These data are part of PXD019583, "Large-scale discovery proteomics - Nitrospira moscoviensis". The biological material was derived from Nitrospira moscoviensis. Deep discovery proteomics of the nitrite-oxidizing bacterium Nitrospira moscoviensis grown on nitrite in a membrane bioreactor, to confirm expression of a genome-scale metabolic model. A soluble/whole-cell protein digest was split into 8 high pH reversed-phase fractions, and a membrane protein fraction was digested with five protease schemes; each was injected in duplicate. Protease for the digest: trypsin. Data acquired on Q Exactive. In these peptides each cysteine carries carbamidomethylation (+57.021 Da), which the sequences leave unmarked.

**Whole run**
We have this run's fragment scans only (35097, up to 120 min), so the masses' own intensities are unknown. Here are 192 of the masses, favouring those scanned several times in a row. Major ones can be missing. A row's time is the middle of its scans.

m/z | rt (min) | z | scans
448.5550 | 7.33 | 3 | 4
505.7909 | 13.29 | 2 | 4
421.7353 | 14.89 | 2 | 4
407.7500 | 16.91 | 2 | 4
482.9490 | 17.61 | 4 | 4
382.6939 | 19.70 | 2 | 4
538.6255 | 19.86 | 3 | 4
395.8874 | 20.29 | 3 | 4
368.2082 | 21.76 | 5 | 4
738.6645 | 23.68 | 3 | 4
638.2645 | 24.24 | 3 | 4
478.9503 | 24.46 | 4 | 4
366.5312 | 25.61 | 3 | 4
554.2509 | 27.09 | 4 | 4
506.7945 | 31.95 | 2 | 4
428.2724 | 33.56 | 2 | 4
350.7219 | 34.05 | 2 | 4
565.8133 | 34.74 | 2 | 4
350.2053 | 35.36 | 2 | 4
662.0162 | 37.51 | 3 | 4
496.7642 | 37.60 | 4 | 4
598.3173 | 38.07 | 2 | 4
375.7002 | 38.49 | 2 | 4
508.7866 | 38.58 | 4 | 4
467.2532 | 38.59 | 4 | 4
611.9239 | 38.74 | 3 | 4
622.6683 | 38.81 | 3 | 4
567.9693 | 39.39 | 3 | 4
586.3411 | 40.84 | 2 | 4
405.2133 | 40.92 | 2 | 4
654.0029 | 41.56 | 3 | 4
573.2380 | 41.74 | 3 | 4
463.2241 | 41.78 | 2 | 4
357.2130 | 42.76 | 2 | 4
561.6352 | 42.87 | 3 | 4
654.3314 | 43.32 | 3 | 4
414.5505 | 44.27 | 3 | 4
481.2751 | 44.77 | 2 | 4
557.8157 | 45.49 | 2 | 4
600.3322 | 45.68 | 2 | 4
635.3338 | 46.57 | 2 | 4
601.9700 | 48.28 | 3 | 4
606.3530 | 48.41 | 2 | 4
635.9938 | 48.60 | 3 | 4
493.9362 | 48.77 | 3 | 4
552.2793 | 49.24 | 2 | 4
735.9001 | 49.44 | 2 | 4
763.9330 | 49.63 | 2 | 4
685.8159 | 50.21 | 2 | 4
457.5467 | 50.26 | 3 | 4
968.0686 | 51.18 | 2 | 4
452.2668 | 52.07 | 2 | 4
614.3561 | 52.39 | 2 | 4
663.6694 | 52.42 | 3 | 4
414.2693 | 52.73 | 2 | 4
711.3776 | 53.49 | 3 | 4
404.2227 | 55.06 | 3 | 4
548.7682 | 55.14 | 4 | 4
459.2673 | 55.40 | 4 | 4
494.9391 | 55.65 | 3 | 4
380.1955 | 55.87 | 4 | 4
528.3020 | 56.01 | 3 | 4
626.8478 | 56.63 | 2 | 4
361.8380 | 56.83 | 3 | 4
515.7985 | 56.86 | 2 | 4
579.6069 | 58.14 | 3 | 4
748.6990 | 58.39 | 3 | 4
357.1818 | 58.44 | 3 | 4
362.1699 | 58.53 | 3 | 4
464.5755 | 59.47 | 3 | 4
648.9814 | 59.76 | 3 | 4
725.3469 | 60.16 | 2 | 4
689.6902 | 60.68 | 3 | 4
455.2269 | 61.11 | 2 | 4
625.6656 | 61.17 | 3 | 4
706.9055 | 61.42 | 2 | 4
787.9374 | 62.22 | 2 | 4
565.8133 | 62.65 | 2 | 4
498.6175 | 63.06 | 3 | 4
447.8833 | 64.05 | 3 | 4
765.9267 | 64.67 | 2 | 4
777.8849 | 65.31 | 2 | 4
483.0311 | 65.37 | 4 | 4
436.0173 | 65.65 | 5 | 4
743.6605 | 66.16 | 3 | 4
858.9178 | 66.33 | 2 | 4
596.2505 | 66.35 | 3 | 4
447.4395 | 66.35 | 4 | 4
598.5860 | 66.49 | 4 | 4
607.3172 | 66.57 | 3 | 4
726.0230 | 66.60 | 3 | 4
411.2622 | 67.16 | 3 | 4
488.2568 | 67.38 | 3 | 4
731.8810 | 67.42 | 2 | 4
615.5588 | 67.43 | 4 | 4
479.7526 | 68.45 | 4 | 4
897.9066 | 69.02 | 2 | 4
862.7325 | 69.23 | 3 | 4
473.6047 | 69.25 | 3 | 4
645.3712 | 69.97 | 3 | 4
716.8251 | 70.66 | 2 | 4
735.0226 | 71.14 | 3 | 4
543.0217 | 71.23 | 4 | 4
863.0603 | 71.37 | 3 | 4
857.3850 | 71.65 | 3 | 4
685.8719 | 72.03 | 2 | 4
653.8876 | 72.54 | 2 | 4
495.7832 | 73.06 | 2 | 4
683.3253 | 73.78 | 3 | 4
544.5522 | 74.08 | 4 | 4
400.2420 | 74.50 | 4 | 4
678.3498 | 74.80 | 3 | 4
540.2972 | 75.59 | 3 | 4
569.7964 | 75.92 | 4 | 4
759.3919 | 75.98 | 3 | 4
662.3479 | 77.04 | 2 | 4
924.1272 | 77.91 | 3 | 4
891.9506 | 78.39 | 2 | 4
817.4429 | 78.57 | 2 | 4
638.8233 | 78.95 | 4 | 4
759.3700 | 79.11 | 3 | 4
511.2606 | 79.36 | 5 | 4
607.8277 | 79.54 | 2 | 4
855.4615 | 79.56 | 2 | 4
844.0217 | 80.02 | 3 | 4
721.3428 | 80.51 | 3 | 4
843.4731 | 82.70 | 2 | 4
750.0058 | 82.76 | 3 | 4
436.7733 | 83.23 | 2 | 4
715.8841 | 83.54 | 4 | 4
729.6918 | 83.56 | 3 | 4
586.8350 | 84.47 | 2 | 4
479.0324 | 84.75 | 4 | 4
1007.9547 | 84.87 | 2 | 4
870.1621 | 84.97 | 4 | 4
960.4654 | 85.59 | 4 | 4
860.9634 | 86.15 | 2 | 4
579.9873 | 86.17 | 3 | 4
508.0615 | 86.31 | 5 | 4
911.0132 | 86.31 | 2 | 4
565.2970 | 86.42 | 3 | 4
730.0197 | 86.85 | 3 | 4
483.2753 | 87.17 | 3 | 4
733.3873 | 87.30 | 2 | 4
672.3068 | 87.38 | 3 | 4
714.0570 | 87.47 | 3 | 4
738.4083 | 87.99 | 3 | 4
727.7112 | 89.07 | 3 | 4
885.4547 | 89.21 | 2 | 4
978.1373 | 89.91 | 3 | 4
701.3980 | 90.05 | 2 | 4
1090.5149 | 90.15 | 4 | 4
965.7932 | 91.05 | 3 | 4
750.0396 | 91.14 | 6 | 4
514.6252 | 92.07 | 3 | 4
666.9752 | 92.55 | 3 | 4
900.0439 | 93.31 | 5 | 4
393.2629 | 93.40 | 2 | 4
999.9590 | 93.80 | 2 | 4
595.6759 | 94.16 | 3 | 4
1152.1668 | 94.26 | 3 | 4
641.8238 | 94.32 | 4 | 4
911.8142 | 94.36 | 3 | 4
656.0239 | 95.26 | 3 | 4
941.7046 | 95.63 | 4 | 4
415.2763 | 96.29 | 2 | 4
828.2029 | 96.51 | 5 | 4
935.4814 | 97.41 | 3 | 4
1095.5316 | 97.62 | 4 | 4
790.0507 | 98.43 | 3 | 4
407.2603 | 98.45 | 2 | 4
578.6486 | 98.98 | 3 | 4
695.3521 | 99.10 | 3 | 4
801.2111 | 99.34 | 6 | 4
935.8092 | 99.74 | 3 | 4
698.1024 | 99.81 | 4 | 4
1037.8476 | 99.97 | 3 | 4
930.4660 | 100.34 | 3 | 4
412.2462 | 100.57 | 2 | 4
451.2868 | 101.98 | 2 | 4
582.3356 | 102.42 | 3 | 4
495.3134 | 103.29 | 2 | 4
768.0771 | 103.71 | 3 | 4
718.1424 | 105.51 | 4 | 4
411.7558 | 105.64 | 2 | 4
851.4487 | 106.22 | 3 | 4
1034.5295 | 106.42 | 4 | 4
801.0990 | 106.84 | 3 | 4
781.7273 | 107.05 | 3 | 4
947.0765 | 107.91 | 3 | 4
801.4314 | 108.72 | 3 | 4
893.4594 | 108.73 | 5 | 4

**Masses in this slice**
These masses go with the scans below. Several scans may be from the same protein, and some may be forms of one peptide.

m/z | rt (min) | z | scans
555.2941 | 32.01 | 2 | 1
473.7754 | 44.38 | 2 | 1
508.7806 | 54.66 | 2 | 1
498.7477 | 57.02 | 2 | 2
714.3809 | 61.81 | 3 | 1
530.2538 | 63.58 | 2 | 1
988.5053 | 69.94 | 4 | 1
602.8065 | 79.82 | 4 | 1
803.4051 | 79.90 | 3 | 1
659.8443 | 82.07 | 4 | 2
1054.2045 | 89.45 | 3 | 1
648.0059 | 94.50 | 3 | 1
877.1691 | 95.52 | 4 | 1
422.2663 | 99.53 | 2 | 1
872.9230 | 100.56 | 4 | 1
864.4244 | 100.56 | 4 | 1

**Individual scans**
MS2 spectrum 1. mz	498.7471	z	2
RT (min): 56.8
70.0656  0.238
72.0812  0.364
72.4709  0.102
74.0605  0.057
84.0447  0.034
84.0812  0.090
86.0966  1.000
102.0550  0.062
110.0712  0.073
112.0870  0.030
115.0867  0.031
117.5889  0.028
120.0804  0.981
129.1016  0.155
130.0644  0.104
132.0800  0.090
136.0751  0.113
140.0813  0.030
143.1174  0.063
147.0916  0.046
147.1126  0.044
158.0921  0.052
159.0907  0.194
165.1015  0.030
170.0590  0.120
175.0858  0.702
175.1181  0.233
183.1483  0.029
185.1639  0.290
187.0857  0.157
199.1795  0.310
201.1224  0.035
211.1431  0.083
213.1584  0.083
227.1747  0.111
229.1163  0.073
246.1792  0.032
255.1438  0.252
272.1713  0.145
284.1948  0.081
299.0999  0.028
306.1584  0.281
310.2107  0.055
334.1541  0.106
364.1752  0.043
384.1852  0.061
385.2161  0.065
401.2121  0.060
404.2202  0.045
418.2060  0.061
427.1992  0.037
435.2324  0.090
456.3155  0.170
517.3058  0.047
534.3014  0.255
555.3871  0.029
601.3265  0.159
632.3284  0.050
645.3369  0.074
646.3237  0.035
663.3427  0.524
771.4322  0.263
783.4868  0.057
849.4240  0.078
Fragment annotation:
175.1181: y1
272.1713: y2
435.2324: y3
534.3014: y4
663.3427: y5
849.4240: y6
334.1541: b2
158.0921: y1-NH3
255.1438: y2-NH3
418.2060: y3-NH3
645.3369: y5-H2O
646.3237: y5-NH3
306.1584: a2
201.1224: int(EV-CO)
229.1163: int(EV)
70.0656: immonium P
72.0812: immonium V
84.0447: immonium E-H2O
102.0550: immonium E
112.0870: immonium R-NH3
120.0804: immonium F
136.0751: immonium Y
159.0907: immonium W
Top candidate: FWEVYPR
Conf.: 99%
Protein: Uncharacterized protein (NITMOv2_4067, A0A0K2GHQ1)
Probable co-eluting peptide: LLGITVPER (2+), giving b2 227.1747, b3 284.1948, y3 401.2121, y5 601.3265, y7 771.4322

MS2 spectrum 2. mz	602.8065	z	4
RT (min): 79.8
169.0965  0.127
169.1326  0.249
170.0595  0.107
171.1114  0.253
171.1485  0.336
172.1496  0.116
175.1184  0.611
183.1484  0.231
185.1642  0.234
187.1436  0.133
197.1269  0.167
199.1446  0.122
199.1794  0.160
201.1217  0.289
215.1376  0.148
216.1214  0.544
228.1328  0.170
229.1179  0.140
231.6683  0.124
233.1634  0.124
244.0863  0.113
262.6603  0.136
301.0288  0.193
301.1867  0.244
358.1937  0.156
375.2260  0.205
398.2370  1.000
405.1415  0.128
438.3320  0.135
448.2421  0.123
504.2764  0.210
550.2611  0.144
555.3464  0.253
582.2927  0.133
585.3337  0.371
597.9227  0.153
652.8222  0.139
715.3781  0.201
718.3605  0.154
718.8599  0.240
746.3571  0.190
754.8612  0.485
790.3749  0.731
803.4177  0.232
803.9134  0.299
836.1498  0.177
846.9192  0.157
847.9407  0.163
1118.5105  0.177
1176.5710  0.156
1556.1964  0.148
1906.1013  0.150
Fragment annotation:
175.1184: y1
504.2764: y4
1118.5105: y9
754.8612: y12^2
790.3749: y13^2
846.9192: y14^2
555.3464: b5
715.3781: b6
358.1937: b6^2
Top candidate: KVDLVCIASFRPDCLEEVTR isolated at M+1
Conf.: 90%
Protein: Spore protein YkvP/CgeB glycosyl transferase-like domain-containing protein (NITMOv2_3517, A0A0K2GGE9)

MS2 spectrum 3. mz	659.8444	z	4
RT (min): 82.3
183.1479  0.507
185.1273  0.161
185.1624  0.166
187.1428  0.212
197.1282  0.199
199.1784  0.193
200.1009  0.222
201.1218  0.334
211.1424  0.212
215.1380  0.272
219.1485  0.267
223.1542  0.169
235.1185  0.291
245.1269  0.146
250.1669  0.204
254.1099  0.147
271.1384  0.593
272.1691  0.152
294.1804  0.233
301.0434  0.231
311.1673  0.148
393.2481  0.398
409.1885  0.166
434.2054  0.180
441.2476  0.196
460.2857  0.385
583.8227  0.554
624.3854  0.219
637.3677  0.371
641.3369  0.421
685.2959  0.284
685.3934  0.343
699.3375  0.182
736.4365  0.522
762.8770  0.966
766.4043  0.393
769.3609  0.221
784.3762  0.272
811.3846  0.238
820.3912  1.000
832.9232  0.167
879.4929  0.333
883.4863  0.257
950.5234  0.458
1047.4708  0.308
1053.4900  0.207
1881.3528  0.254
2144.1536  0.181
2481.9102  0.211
Fragment annotation:
460.2857: y4
583.8227: y10^2
641.3369: y11^2
762.8770: y14^2
820.3912: y15^2
197.1282: b2
441.2476: b4
637.3677: b6
736.4365: b7
245.1269: y2-NH3
811.3846: y15-H2O^2
294.1804: int(PPV)
393.2481: int(PPVV)
Top candidate: VPFPPVVFIDGADDANIRHDVVSR isolated at M+1
Conf.: 90%
Protein: Spore protein YkvP/CgeB glycosyl transferase-like domain-containing protein (NITMOv2_3517, A0A0K2GGE9)

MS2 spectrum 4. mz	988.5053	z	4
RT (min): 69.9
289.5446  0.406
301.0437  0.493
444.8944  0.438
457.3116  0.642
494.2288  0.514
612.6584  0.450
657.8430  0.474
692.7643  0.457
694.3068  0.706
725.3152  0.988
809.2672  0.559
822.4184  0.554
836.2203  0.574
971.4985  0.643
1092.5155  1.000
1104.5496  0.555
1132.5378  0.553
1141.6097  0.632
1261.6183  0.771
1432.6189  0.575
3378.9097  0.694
Fragment annotation: no ion series assigned
Top candidate: no peptide assigned

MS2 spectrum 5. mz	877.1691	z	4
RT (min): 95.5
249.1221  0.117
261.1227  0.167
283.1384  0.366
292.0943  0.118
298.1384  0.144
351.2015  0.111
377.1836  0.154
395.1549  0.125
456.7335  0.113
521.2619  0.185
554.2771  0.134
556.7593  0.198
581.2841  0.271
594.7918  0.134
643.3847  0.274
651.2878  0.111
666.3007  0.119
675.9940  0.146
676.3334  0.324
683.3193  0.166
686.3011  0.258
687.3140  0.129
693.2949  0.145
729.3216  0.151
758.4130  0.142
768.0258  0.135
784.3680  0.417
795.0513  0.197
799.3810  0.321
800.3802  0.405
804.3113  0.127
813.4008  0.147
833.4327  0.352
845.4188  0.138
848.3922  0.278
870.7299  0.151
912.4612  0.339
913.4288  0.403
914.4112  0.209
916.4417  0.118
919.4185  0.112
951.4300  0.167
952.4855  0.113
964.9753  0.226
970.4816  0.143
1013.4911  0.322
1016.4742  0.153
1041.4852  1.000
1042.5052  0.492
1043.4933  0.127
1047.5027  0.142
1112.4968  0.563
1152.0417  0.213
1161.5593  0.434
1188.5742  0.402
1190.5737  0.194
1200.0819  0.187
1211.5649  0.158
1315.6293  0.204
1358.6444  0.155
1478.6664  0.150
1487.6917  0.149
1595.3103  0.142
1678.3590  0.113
Fragment annotation:
833.4327: y7
970.4816: y8
916.4417: y16^2
964.9753: y17^2
1013.4911: y18^2
675.9940: y18^3
292.0943: b3
1016.4742: b9
1315.6293: b12
1478.6664: b13
952.4855: y8-H2O
1152.0417: b21-NH3^2
676.3334: y18^3 M+1
Top candidate: SGM(ox)IVVFHELGEYPPGGYQELVDHPEEFLAK isolated at M+2
Conf.: 90%
Protein: Uncharacterized protein (NITMOv2_4067, A0A0K2GHQ1)

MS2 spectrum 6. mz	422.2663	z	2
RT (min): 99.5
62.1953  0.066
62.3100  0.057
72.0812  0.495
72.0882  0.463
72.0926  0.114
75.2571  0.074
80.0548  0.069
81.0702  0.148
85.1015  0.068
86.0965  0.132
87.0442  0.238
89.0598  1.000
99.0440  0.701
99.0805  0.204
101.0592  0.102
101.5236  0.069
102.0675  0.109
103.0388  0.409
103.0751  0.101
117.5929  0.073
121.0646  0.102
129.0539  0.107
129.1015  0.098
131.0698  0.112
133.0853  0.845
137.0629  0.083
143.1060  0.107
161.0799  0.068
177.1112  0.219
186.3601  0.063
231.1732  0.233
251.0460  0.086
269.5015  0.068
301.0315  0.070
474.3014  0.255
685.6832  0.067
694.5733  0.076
Fragment annotation:
129.1015: y1-H2O
72.0812: immonium V
86.0965: immonium L/I
Top candidate: KVGDAILK
Conf.: 60%
Protein: Negative regulator of flagellin synthesis (flgM, A0A0K2GCB3), if the peptide is right

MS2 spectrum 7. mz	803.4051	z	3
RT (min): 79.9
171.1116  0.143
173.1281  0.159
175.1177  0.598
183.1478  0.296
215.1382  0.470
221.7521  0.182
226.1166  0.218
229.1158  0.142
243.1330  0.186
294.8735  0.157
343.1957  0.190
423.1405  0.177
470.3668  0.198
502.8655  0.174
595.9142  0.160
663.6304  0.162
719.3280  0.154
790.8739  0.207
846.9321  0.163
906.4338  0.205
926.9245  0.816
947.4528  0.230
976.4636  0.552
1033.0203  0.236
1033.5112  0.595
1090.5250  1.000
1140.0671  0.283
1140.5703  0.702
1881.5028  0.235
Fragment annotation:
175.1177: y1
906.4338: y7
846.9321: y14^2
926.9245: y15^2
976.4636: y16^2
1033.0203: y17^2
1090.5250: y18^2
1140.0671: y19^2
343.1957: b3
215.1382: int(LE-CO)
229.1158: int(DL)
243.1330: int(LE)
1140.5703: y19^2 M+1
Top candidate: KVDLVCIASFRPDCLEEVTR isolated at M+1
Conf.: 90%
Protein: Spore protein YkvP/CgeB glycosyl transferase-like domain-containing protein (NITMOv2_3517, A0A0K2GGE9)

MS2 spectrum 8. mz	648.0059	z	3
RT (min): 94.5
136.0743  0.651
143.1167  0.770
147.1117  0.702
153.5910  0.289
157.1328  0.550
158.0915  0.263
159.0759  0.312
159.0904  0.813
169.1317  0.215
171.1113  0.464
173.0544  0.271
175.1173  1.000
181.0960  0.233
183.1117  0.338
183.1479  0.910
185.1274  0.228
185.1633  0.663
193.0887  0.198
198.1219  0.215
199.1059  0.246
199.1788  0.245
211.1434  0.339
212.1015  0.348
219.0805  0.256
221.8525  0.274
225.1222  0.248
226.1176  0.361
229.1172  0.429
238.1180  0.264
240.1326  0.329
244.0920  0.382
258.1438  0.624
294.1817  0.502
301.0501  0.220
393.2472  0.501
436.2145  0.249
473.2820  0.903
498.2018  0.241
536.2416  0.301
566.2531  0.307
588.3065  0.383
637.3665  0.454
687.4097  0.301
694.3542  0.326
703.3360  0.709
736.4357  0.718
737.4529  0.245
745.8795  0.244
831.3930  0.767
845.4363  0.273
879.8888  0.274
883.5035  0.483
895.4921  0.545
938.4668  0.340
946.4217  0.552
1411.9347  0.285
Fragment annotation:
175.1173: y1
473.2820: y4
588.3065: y5
703.3360: y6
831.3930: y8
946.4217: y9
637.3665: b6
736.4357: b7
883.5035: b8
158.0915: y1-NH3
169.1317: a2
244.0920: int(DGA)
294.1817: int(PPV)
393.2472: int(PPVV)
Top candidate: VPFPPVVFIDGADDANIR
Conf.: 99%
Protein: Spore protein YkvP/CgeB glycosyl transferase-like domain-containing protein (NITMOv2_3517, A0A0K2GGE9)

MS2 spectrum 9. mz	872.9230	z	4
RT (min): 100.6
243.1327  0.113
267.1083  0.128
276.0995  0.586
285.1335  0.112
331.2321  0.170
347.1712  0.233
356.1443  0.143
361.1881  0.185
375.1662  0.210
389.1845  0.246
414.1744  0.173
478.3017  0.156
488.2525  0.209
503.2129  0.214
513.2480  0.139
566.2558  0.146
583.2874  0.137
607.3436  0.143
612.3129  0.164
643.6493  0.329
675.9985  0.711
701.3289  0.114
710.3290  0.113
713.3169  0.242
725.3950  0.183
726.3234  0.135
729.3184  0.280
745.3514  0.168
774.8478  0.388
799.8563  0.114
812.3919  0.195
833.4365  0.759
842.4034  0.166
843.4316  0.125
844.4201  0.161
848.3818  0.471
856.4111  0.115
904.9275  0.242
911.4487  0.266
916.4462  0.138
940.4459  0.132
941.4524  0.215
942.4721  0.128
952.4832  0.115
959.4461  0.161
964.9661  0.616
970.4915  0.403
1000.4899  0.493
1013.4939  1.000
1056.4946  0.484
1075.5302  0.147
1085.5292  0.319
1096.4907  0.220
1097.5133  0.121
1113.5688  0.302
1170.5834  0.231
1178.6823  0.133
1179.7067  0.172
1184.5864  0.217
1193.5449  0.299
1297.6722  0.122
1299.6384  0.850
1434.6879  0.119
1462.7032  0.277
Fragment annotation:
331.2321: y3
478.3017: y4
607.3436: y5
833.4365: y7
970.4915: y8
1085.5292: y9
1184.5864: y10
1297.6722: y11
916.4462: y16^2
964.9661: y17^2
643.6493: y17^3
1013.4939: y18^2
675.9985: y18^3
276.0995: b3
389.1845: b4
488.2525: b5
1000.4899: b9
1113.5688: b10
1170.5834: b11
1299.6384: b12
1462.7032: b13
952.4832: y8-H2O
361.1881: a4
243.1327: int(EL)
267.1083: int(HE)
285.1335: int(FH)
356.1443: int(PEE)
375.1662: int(PGGY)
414.1744: int(FHE)
503.2129: int(PEEF)
Top candidate: SGMIVVFHELGEYPPGGYQELVDHPEEFLAK isolated at M+1
Conf.: 99%
Protein: Uncharacterized protein (NITMOv2_4067, A0A0K2GHQ1)

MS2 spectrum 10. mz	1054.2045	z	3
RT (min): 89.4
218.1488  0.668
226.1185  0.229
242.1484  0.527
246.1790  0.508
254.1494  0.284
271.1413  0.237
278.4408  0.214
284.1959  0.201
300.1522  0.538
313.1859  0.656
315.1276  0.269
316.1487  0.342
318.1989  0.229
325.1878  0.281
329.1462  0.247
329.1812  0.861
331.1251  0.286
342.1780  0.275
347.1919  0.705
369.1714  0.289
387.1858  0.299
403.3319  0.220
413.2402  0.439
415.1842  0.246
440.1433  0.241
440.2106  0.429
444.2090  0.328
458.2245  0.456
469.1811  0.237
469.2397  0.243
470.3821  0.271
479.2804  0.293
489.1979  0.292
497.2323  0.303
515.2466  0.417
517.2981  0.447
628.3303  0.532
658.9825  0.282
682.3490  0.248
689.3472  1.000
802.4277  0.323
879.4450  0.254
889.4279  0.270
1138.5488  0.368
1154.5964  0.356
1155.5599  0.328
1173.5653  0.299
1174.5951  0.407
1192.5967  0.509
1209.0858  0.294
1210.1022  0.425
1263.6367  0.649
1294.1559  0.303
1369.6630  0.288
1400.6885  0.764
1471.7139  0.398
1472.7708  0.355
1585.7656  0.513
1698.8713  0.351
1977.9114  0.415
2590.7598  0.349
Fragment annotation: no ion series assigned
Top candidate: no reliable match
Seems to contain ions of: LALDSAGIAAAQVDYINAHATSTTIGDAVEAK (3+), giving y2 218.1488, y3 347.1919, b4 413.2402, y5 517.2981, b7 628.3303, y7 689.3472, y8 802.4277, y13 1263.6367, y17 1698.8713

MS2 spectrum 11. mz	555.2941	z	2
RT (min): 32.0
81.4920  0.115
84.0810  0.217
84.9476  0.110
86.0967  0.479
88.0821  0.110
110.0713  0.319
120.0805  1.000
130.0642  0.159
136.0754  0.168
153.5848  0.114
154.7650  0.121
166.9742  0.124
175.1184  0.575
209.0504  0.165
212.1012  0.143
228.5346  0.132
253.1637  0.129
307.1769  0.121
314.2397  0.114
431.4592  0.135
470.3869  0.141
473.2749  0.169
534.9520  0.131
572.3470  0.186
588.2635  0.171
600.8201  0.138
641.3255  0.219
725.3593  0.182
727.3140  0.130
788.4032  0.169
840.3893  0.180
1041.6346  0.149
Fragment annotation:
175.1184: y1
725.3593: y6
840.3893: y7
641.3255: b6
788.4032: b7
253.1637: b2-NH3
86.0967: immonium L/I
120.0805: immonium F
Top candidate: LRDNAAFFR
Conf.: 99%
Protein: 2-amino-3-ketobutyrate coenzyme A ligase (kbl, A0A0K2GJ14)

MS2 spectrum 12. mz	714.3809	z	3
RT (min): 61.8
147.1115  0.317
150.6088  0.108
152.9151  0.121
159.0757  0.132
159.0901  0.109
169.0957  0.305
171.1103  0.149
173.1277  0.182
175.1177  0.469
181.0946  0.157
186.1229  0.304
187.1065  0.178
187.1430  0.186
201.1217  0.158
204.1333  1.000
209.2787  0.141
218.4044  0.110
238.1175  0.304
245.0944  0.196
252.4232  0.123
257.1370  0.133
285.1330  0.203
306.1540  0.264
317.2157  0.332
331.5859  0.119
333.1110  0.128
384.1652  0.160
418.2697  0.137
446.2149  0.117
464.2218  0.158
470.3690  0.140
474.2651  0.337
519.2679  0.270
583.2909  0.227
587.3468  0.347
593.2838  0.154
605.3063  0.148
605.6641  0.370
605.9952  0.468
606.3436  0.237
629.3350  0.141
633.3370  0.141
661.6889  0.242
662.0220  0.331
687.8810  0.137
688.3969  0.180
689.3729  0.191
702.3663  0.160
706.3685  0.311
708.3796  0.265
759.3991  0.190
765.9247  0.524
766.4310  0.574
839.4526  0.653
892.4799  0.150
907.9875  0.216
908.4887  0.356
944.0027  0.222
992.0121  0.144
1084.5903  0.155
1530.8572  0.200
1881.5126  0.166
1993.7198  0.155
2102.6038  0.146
Fragment annotation:
147.1115: y1
204.1333: y2
317.2157: y3
418.2697: y4
606.3436: y6
687.8810: y13^2
1530.8572: y15
765.9247: y15^2
839.4526: y16^2
907.9875: y17^2
629.3350: y18^3
661.6889: y19^3
159.0757: b2
464.2218: b5
306.1540: b6^2
186.1229: y2-H2O
187.1065: y2-NH3
201.1217: y4-NH3^2
688.3969: y7-NH3
238.1175: b3-H2O
446.2149: b5-H2O
593.2838: b6-H2O
759.3991: b15-H2O^2
708.3796: prec-H2O^3
662.0220: y19^3 M+1
766.4310: y15^2 M+1
908.4887: y17^2 M+1
Top candidate: GTPAHFGVADRVDIVTSTLGK
Conf.: 99%
Protein: 2-amino-3-ketobutyrate coenzyme A ligase (kbl, A0A0K2GJ14)

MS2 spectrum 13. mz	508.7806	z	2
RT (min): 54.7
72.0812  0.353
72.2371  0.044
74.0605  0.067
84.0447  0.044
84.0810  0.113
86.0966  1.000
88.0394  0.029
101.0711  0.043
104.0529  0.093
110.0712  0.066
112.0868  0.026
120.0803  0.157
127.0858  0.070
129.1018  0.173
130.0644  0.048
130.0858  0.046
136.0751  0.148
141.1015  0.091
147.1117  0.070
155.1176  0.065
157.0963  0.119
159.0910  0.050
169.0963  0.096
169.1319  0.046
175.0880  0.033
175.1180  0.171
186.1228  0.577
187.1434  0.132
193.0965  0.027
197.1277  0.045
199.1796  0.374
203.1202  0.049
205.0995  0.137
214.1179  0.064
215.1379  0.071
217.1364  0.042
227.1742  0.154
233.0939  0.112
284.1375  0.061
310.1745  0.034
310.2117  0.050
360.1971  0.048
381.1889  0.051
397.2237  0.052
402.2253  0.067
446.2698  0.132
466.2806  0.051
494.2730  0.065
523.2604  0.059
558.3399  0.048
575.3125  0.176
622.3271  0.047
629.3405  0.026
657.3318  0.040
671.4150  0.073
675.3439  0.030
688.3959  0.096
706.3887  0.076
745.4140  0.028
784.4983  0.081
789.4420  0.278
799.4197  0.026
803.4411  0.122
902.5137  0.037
Fragment annotation:
147.1117: y1
310.1745: y2
706.3887: y5
803.4411: y6
402.2253: y6^2
902.5137: y7
214.1179: b2
129.1018: y1-H2O
130.0858: y1-NH3
186.1228: a2
381.1889: int(PPW)
397.2237: int(PWL)
494.2730: int(PPWL)
657.3318: int(PPWLY)
72.0812: immonium V
84.0810: immonium K-NH3
86.0966: immonium L/I
136.0751: immonium Y
159.0910: immonium W
Top candidate: NVPPWLYK
Conf.: 99%
Protein: Uncharacterized protein (NITMOv2_4067, A0A0K2GHQ1)
Probable co-eluting peptide: LLTLEGTLR (2+), giving y1 175.1180, b2 227.1742, y4 446.2698, y5 575.3125, y6 688.3959, y7 789.4420

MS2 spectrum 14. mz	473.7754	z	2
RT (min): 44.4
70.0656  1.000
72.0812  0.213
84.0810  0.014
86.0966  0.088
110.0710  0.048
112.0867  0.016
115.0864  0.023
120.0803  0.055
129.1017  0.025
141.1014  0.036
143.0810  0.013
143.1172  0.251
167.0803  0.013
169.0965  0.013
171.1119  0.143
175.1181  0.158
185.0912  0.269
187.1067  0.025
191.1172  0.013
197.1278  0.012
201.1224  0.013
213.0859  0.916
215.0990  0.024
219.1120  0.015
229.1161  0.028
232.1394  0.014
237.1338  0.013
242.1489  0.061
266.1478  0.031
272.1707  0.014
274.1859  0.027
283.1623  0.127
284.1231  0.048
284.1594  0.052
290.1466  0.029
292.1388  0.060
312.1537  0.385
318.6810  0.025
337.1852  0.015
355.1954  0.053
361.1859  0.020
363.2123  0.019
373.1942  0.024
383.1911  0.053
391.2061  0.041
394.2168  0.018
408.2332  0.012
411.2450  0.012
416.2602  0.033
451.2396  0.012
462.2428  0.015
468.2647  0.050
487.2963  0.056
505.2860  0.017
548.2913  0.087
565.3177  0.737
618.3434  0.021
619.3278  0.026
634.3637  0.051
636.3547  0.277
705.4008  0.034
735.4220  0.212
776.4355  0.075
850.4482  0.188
Fragment annotation:
175.1181: y1
232.1394: y2
416.2602: y4
487.2963: y5
634.3637: y6
705.4008: y7
776.4355: y8
171.1119: b2
242.1489: b3
143.1172: a2
72.0812: immonium V
86.0966: immonium L/I
112.0867: immonium R-NH3
120.0803: immonium F
Top candidate: AVAAFAAIGR
Conf.: 99%
Protein: 2-amino-3-ketobutyrate coenzyme A ligase (kbl, A0A0K2GJ14)

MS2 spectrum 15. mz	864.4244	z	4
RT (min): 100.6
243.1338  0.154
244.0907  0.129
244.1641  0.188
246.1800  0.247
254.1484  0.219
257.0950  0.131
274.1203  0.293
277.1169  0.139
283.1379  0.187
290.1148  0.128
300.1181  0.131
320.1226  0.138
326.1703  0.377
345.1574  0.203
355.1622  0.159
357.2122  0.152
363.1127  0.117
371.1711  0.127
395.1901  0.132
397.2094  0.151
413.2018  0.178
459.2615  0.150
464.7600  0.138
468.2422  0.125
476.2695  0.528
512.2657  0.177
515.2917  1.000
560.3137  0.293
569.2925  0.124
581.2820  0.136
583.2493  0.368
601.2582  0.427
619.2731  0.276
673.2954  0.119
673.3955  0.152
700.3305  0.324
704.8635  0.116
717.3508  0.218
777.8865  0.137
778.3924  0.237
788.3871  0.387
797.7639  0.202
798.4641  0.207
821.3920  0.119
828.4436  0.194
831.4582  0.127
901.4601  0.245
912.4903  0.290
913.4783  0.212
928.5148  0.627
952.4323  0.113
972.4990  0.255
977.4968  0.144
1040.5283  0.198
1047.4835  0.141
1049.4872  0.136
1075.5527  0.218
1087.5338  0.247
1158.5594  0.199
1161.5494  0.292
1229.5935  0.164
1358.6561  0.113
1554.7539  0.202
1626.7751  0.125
Fragment annotation:
515.2917: y4
717.3508: y6
788.3871: y7
901.4601: y8
972.4990: y9
1087.5338: y10
1158.5594: y11
1229.5935: y12
1358.6561: y13
1554.7539: y15
777.8865: y15^2
274.1203: b2
345.1574: b3
700.3305: y6-NH3
300.1181: int(SDP)
326.1703: int(EPV)
363.1127: int(CAM)
468.2422: int(PVEAA)
778.3924: y15^2 M+1
Top candidate: LCAMNLLLHGIGSQDFEPVEAADALASDPKDR isolated at M+1
Conf.: 85%
Protein: site-specific DNA-methyltransferase (adenine-specific) (NITMOv2_1889, A0A0K2GBR2)

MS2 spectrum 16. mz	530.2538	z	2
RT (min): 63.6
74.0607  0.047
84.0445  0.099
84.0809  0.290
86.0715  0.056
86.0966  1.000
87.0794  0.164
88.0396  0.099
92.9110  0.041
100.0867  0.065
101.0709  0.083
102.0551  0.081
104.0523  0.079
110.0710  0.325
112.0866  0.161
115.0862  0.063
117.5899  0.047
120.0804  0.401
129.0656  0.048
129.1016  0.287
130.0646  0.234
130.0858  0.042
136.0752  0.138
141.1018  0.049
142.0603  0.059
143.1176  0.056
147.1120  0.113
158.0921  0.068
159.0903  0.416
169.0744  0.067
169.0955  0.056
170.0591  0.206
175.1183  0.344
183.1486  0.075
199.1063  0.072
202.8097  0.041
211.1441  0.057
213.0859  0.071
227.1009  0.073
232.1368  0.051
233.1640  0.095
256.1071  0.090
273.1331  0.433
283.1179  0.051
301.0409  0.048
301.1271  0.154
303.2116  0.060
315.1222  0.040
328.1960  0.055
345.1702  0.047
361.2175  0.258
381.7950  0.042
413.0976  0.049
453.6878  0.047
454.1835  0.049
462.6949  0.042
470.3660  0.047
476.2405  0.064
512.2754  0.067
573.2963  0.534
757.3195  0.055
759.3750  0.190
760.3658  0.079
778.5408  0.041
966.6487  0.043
Fragment annotation:
175.1183: y1
361.2175: y3
476.2405: y4
573.2963: y5
759.3750: y6
301.1271: b2
158.0921: y1-NH3
283.1179: b2-H2O
273.1331: a2
88.0396: immonium D
112.0866: immonium R-NH3
159.0903: immonium W
Top candidate: NWWPDVSR
Conf.: 99%
Protein: Spore protein YkvP/CgeB glycosyl transferase-like domain-containing protein (NITMOv2_3517, A0A0K2GGE9)

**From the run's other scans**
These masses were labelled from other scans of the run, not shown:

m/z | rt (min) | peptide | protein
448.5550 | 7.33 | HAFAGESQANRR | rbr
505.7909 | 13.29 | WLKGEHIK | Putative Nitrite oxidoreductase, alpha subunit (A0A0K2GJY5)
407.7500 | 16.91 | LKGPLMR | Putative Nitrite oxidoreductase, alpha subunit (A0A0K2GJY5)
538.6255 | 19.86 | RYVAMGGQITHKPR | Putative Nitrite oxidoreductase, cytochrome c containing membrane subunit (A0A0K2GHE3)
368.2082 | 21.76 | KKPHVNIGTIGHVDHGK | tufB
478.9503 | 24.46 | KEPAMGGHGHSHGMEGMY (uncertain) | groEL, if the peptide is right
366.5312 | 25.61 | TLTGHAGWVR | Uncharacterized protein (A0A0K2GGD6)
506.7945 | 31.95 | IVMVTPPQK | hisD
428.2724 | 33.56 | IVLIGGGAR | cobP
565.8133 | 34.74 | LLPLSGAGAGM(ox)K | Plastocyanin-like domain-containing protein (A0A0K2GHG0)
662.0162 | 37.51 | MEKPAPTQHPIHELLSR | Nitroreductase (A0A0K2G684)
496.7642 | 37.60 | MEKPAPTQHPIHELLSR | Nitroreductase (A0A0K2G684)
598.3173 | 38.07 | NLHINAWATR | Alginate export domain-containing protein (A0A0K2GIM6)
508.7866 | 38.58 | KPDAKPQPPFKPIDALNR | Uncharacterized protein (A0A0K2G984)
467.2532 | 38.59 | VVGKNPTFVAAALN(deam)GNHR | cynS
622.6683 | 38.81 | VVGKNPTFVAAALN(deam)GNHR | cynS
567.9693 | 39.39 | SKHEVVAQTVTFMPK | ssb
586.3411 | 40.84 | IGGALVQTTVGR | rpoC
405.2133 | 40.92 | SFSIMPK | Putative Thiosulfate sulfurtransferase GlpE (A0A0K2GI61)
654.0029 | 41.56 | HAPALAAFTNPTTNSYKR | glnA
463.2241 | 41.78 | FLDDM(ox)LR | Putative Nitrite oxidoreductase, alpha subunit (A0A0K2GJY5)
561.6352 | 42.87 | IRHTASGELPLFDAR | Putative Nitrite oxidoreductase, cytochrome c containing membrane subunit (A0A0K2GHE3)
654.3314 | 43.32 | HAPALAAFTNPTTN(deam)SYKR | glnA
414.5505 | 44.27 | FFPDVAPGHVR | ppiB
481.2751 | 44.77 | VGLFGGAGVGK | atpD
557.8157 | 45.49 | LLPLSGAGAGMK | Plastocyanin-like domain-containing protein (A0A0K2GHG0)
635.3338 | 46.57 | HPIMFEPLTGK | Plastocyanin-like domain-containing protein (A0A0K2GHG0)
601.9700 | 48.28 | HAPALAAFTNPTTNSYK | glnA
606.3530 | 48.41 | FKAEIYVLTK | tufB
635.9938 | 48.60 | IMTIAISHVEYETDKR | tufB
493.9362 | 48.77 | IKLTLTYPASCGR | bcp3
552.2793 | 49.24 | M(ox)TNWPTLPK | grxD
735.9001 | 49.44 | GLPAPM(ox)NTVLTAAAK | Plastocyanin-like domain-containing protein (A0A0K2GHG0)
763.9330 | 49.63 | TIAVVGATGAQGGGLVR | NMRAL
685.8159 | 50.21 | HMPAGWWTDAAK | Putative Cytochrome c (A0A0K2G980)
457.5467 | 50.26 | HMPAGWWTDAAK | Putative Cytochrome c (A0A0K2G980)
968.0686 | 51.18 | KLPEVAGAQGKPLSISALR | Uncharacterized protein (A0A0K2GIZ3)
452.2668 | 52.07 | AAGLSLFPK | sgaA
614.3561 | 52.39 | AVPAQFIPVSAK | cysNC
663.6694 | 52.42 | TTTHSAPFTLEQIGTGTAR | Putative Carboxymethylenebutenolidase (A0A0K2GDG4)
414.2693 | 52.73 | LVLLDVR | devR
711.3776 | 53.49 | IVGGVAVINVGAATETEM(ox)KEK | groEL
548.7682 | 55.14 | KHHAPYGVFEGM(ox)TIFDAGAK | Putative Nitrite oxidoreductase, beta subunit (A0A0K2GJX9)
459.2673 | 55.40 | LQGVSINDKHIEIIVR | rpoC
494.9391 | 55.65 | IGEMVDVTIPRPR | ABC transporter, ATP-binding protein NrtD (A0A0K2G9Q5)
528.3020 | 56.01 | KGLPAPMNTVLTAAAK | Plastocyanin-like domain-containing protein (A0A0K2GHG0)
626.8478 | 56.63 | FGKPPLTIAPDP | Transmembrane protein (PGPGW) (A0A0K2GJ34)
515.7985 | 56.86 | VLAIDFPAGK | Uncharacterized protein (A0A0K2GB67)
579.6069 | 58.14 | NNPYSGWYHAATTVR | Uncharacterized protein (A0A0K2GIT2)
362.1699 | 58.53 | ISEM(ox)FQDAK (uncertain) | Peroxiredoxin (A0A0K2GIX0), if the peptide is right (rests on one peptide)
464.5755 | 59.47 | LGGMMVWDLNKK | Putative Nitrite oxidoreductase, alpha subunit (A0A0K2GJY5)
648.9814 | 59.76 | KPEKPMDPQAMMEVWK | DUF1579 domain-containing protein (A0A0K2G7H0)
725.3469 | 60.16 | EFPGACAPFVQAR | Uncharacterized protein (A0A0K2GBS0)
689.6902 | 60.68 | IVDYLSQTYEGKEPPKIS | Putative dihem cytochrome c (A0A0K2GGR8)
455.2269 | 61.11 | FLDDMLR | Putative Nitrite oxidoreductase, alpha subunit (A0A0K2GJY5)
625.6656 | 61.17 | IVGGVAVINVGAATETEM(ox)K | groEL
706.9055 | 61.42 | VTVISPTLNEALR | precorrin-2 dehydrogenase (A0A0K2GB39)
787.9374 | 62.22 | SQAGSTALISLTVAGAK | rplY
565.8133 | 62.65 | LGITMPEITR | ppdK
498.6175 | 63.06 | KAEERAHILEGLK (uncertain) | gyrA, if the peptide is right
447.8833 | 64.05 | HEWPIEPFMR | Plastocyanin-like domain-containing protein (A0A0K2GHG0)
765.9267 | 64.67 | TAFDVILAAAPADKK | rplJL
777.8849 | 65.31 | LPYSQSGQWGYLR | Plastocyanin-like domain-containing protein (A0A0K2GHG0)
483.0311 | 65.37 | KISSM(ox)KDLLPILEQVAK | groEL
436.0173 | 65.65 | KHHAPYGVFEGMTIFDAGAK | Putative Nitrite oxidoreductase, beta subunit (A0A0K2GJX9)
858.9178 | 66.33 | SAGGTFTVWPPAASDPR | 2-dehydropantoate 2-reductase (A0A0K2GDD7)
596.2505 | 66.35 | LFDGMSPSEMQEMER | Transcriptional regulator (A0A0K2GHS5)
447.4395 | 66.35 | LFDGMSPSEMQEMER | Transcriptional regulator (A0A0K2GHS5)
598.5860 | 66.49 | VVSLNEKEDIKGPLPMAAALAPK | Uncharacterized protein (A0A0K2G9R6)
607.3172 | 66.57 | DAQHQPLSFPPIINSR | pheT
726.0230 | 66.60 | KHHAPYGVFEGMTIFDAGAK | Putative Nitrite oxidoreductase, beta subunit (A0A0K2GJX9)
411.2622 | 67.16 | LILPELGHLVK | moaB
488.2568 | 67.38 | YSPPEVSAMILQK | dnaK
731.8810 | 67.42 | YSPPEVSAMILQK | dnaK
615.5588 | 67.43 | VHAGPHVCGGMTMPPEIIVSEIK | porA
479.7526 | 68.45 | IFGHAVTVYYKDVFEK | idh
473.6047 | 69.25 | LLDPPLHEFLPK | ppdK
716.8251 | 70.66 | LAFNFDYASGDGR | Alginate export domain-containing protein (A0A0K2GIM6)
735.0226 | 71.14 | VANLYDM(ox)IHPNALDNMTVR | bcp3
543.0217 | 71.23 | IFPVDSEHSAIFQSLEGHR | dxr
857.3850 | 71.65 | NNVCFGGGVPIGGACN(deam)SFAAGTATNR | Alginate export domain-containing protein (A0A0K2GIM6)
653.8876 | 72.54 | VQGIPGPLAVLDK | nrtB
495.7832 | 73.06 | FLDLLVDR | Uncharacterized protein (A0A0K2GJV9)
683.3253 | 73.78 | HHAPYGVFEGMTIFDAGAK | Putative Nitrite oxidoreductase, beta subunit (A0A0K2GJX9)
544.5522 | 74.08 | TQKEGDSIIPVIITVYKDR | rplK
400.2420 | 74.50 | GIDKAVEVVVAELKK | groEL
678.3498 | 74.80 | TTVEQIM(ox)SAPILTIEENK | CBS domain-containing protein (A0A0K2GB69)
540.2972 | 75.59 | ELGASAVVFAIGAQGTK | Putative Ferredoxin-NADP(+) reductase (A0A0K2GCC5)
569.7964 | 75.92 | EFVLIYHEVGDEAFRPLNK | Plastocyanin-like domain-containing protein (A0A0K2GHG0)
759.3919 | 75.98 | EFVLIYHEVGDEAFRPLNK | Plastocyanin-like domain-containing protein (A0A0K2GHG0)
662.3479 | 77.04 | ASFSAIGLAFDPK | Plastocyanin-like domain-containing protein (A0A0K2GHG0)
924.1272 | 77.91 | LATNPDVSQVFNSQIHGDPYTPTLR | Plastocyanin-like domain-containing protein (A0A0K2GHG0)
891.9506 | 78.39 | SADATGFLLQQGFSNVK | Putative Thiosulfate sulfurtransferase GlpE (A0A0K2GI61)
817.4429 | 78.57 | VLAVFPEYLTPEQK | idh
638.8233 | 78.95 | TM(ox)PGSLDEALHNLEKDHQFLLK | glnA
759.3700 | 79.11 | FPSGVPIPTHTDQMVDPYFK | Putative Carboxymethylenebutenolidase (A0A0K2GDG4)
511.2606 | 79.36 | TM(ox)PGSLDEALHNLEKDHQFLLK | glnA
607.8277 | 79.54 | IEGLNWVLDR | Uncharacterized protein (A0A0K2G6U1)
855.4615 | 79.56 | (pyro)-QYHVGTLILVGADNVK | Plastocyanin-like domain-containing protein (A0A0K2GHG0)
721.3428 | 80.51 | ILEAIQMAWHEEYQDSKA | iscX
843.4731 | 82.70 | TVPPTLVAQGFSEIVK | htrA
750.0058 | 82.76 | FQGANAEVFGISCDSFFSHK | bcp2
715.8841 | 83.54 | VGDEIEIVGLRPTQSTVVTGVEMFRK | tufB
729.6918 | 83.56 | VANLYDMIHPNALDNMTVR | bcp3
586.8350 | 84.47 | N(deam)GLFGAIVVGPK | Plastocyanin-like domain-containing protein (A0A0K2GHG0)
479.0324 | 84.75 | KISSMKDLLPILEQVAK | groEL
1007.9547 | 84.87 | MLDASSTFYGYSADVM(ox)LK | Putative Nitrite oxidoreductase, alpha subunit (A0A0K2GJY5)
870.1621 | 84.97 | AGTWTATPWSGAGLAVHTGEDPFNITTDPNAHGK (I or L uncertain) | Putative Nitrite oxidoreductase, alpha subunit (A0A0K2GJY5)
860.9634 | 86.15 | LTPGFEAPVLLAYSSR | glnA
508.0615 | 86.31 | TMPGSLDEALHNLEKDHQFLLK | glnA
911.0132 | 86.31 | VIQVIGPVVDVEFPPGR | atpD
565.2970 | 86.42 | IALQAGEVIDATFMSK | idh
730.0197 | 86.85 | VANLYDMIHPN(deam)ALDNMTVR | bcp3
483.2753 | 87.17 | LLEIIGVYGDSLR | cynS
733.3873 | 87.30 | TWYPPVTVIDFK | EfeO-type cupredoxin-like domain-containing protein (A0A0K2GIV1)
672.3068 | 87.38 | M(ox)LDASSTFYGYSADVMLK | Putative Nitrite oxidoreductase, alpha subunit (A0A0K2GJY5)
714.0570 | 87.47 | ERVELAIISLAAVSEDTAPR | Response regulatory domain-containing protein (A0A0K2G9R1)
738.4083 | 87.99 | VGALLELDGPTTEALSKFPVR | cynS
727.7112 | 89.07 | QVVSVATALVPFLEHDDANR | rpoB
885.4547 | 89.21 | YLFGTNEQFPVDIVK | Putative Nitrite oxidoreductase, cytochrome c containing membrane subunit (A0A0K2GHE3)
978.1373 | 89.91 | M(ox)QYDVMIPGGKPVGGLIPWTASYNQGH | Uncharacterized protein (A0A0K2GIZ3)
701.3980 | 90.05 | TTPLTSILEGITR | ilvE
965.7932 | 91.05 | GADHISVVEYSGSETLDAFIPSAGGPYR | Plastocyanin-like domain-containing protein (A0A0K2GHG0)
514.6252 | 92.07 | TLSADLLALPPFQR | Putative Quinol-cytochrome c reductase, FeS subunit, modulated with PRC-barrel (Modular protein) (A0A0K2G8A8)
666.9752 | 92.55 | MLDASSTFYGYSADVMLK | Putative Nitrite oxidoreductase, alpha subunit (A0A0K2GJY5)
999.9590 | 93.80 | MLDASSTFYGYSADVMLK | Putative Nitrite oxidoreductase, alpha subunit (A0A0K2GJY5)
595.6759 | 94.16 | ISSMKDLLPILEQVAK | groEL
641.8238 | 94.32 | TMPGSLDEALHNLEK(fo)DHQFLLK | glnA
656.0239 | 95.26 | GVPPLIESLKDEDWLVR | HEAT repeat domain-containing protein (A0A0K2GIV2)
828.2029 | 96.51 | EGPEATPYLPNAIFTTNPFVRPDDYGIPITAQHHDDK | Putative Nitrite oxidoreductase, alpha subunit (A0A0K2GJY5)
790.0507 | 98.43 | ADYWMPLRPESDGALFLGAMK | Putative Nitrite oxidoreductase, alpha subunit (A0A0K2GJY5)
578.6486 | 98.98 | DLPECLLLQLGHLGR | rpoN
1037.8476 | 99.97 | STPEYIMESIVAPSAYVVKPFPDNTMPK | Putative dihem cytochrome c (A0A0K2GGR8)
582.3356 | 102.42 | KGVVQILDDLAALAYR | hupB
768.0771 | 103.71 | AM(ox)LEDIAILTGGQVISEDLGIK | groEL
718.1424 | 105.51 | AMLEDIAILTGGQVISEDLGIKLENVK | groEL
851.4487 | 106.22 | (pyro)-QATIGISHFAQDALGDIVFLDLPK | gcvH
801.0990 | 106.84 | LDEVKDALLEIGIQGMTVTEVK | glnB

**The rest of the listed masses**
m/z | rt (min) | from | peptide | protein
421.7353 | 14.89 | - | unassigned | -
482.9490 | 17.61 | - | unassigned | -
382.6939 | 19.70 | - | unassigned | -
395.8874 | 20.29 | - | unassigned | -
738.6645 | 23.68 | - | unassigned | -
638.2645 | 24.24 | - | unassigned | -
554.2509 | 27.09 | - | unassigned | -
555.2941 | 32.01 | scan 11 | LRDNAAFFR | kbl
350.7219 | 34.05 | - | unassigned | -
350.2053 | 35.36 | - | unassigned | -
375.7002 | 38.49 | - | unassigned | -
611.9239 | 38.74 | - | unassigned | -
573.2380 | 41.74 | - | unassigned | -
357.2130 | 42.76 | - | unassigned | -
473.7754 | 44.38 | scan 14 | AVAAFAAIGR | kbl
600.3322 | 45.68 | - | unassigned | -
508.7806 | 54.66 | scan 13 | NVPPWLYK | Uncharacterized protein (A0A0K2GHQ1)
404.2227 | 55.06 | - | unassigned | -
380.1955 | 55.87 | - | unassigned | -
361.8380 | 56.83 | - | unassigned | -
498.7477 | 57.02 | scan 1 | FWEVYPR | Uncharacterized protein (A0A0K2GHQ1)
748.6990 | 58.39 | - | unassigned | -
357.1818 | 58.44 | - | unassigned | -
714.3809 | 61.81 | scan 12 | GTPAHFGVADRVDIVTSTLGK | kbl
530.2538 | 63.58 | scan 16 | NWWPDVSR | Spore protein YkvP/CgeB glycosyl transferase-like domain-containing protein (A0A0K2GGE9)
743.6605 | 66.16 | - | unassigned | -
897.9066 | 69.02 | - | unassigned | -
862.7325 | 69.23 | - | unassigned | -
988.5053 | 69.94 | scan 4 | unassigned | -
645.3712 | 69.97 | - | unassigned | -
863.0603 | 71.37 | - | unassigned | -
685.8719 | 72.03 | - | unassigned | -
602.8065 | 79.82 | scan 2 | KVDLVCIASFRPDCLEEVTR isolated at M+1 | Spore protein YkvP/CgeB glycosyl transferase-like domain-containing protein (A0A0K2GGE9)
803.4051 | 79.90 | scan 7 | KVDLVCIASFRPDCLEEVTR isolated at M+1 | Spore protein YkvP/CgeB glycosyl transferase-like domain-containing protein (A0A0K2GGE9)
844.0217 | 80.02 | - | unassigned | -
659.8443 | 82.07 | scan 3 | VPFPPVVFIDGADDANIRHDVVSR isolated at M+1 | Spore protein YkvP/CgeB glycosyl transferase-like domain-containing protein (A0A0K2GGE9)
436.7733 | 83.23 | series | likely an ethoxylated polymer, in a series with steps of C2H4O | -
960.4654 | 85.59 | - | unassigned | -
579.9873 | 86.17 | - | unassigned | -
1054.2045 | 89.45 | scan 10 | unassigned | -
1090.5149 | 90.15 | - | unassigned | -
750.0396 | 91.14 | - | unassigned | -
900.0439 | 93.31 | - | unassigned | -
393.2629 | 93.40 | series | likely an ethoxylated polymer, in a series with steps of C2H4O | -
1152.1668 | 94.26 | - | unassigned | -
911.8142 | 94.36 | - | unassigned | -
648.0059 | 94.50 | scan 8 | VPFPPVVFIDGADDANIR | Spore protein YkvP/CgeB glycosyl transferase-like domain-containing protein (A0A0K2GGE9)
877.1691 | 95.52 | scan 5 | SGM(ox)IVVFHELGEYPPGGYQELVDHPEEFLAK isolated at M+2 | Uncharacterized protein (A0A0K2GHQ1)
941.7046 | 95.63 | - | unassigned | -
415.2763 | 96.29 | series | likely an ethoxylated polymer, in a series with steps of C2H4O | -
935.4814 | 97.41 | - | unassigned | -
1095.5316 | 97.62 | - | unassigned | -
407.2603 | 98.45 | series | likely an ethoxylated polymer, in a series with steps of C2H4O | -
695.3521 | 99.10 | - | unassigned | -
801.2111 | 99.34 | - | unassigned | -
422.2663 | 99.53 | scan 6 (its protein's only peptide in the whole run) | KVGDAILK (uncertain) | flgM, if the peptide is right (rests on one peptide)
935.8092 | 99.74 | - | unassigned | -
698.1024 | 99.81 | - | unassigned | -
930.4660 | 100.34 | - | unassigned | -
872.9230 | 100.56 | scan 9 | SGMIVVFHELGEYPPGGYQELVDHPEEFLAK isolated at M+1 | Uncharacterized protein (A0A0K2GHQ1)
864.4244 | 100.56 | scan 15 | LCAMNLLLHGIGSQDFEPVEAADALASDPKDR isolated at M+1 | site-specific DNA-methyltransferase (adenine-specific) (A0A0K2GBR2)
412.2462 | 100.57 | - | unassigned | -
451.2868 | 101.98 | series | likely an ethoxylated polymer, in a series with steps of C2H4O | -
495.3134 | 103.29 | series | likely an ethoxylated polymer, in a series with steps of C2H4O | -
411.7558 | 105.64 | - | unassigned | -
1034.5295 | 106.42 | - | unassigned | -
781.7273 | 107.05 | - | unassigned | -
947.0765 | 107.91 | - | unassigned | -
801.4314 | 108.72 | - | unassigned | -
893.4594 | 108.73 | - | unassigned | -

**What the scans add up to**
- Scans 1, 5, 9 and 13: 3 peptides of Uncharacterized protein (NITMOv2_4067, A0A0K2GHQ1). These scans cover residues 10-17, 55-61 and 72-102 of its 137 residues.
- Scans 2, 3, 7, 8 and 16: 4 peptides of Spore protein YkvP/CgeB glycosyl transferase-like domain-containing protein (NITMOv2_3517, A0A0K2GGE9). These scans cover residues 71-90, 95-118 and 135-142 of its 362 residues.
- Scans 11, 12 and 14: 3 peptides of 2-amino-3-ketobutyrate coenzyme A ligase (kbl, A0A0K2GJ14). These scans cover residues 222-242, 300-308 and 381-390 of its 396 residues.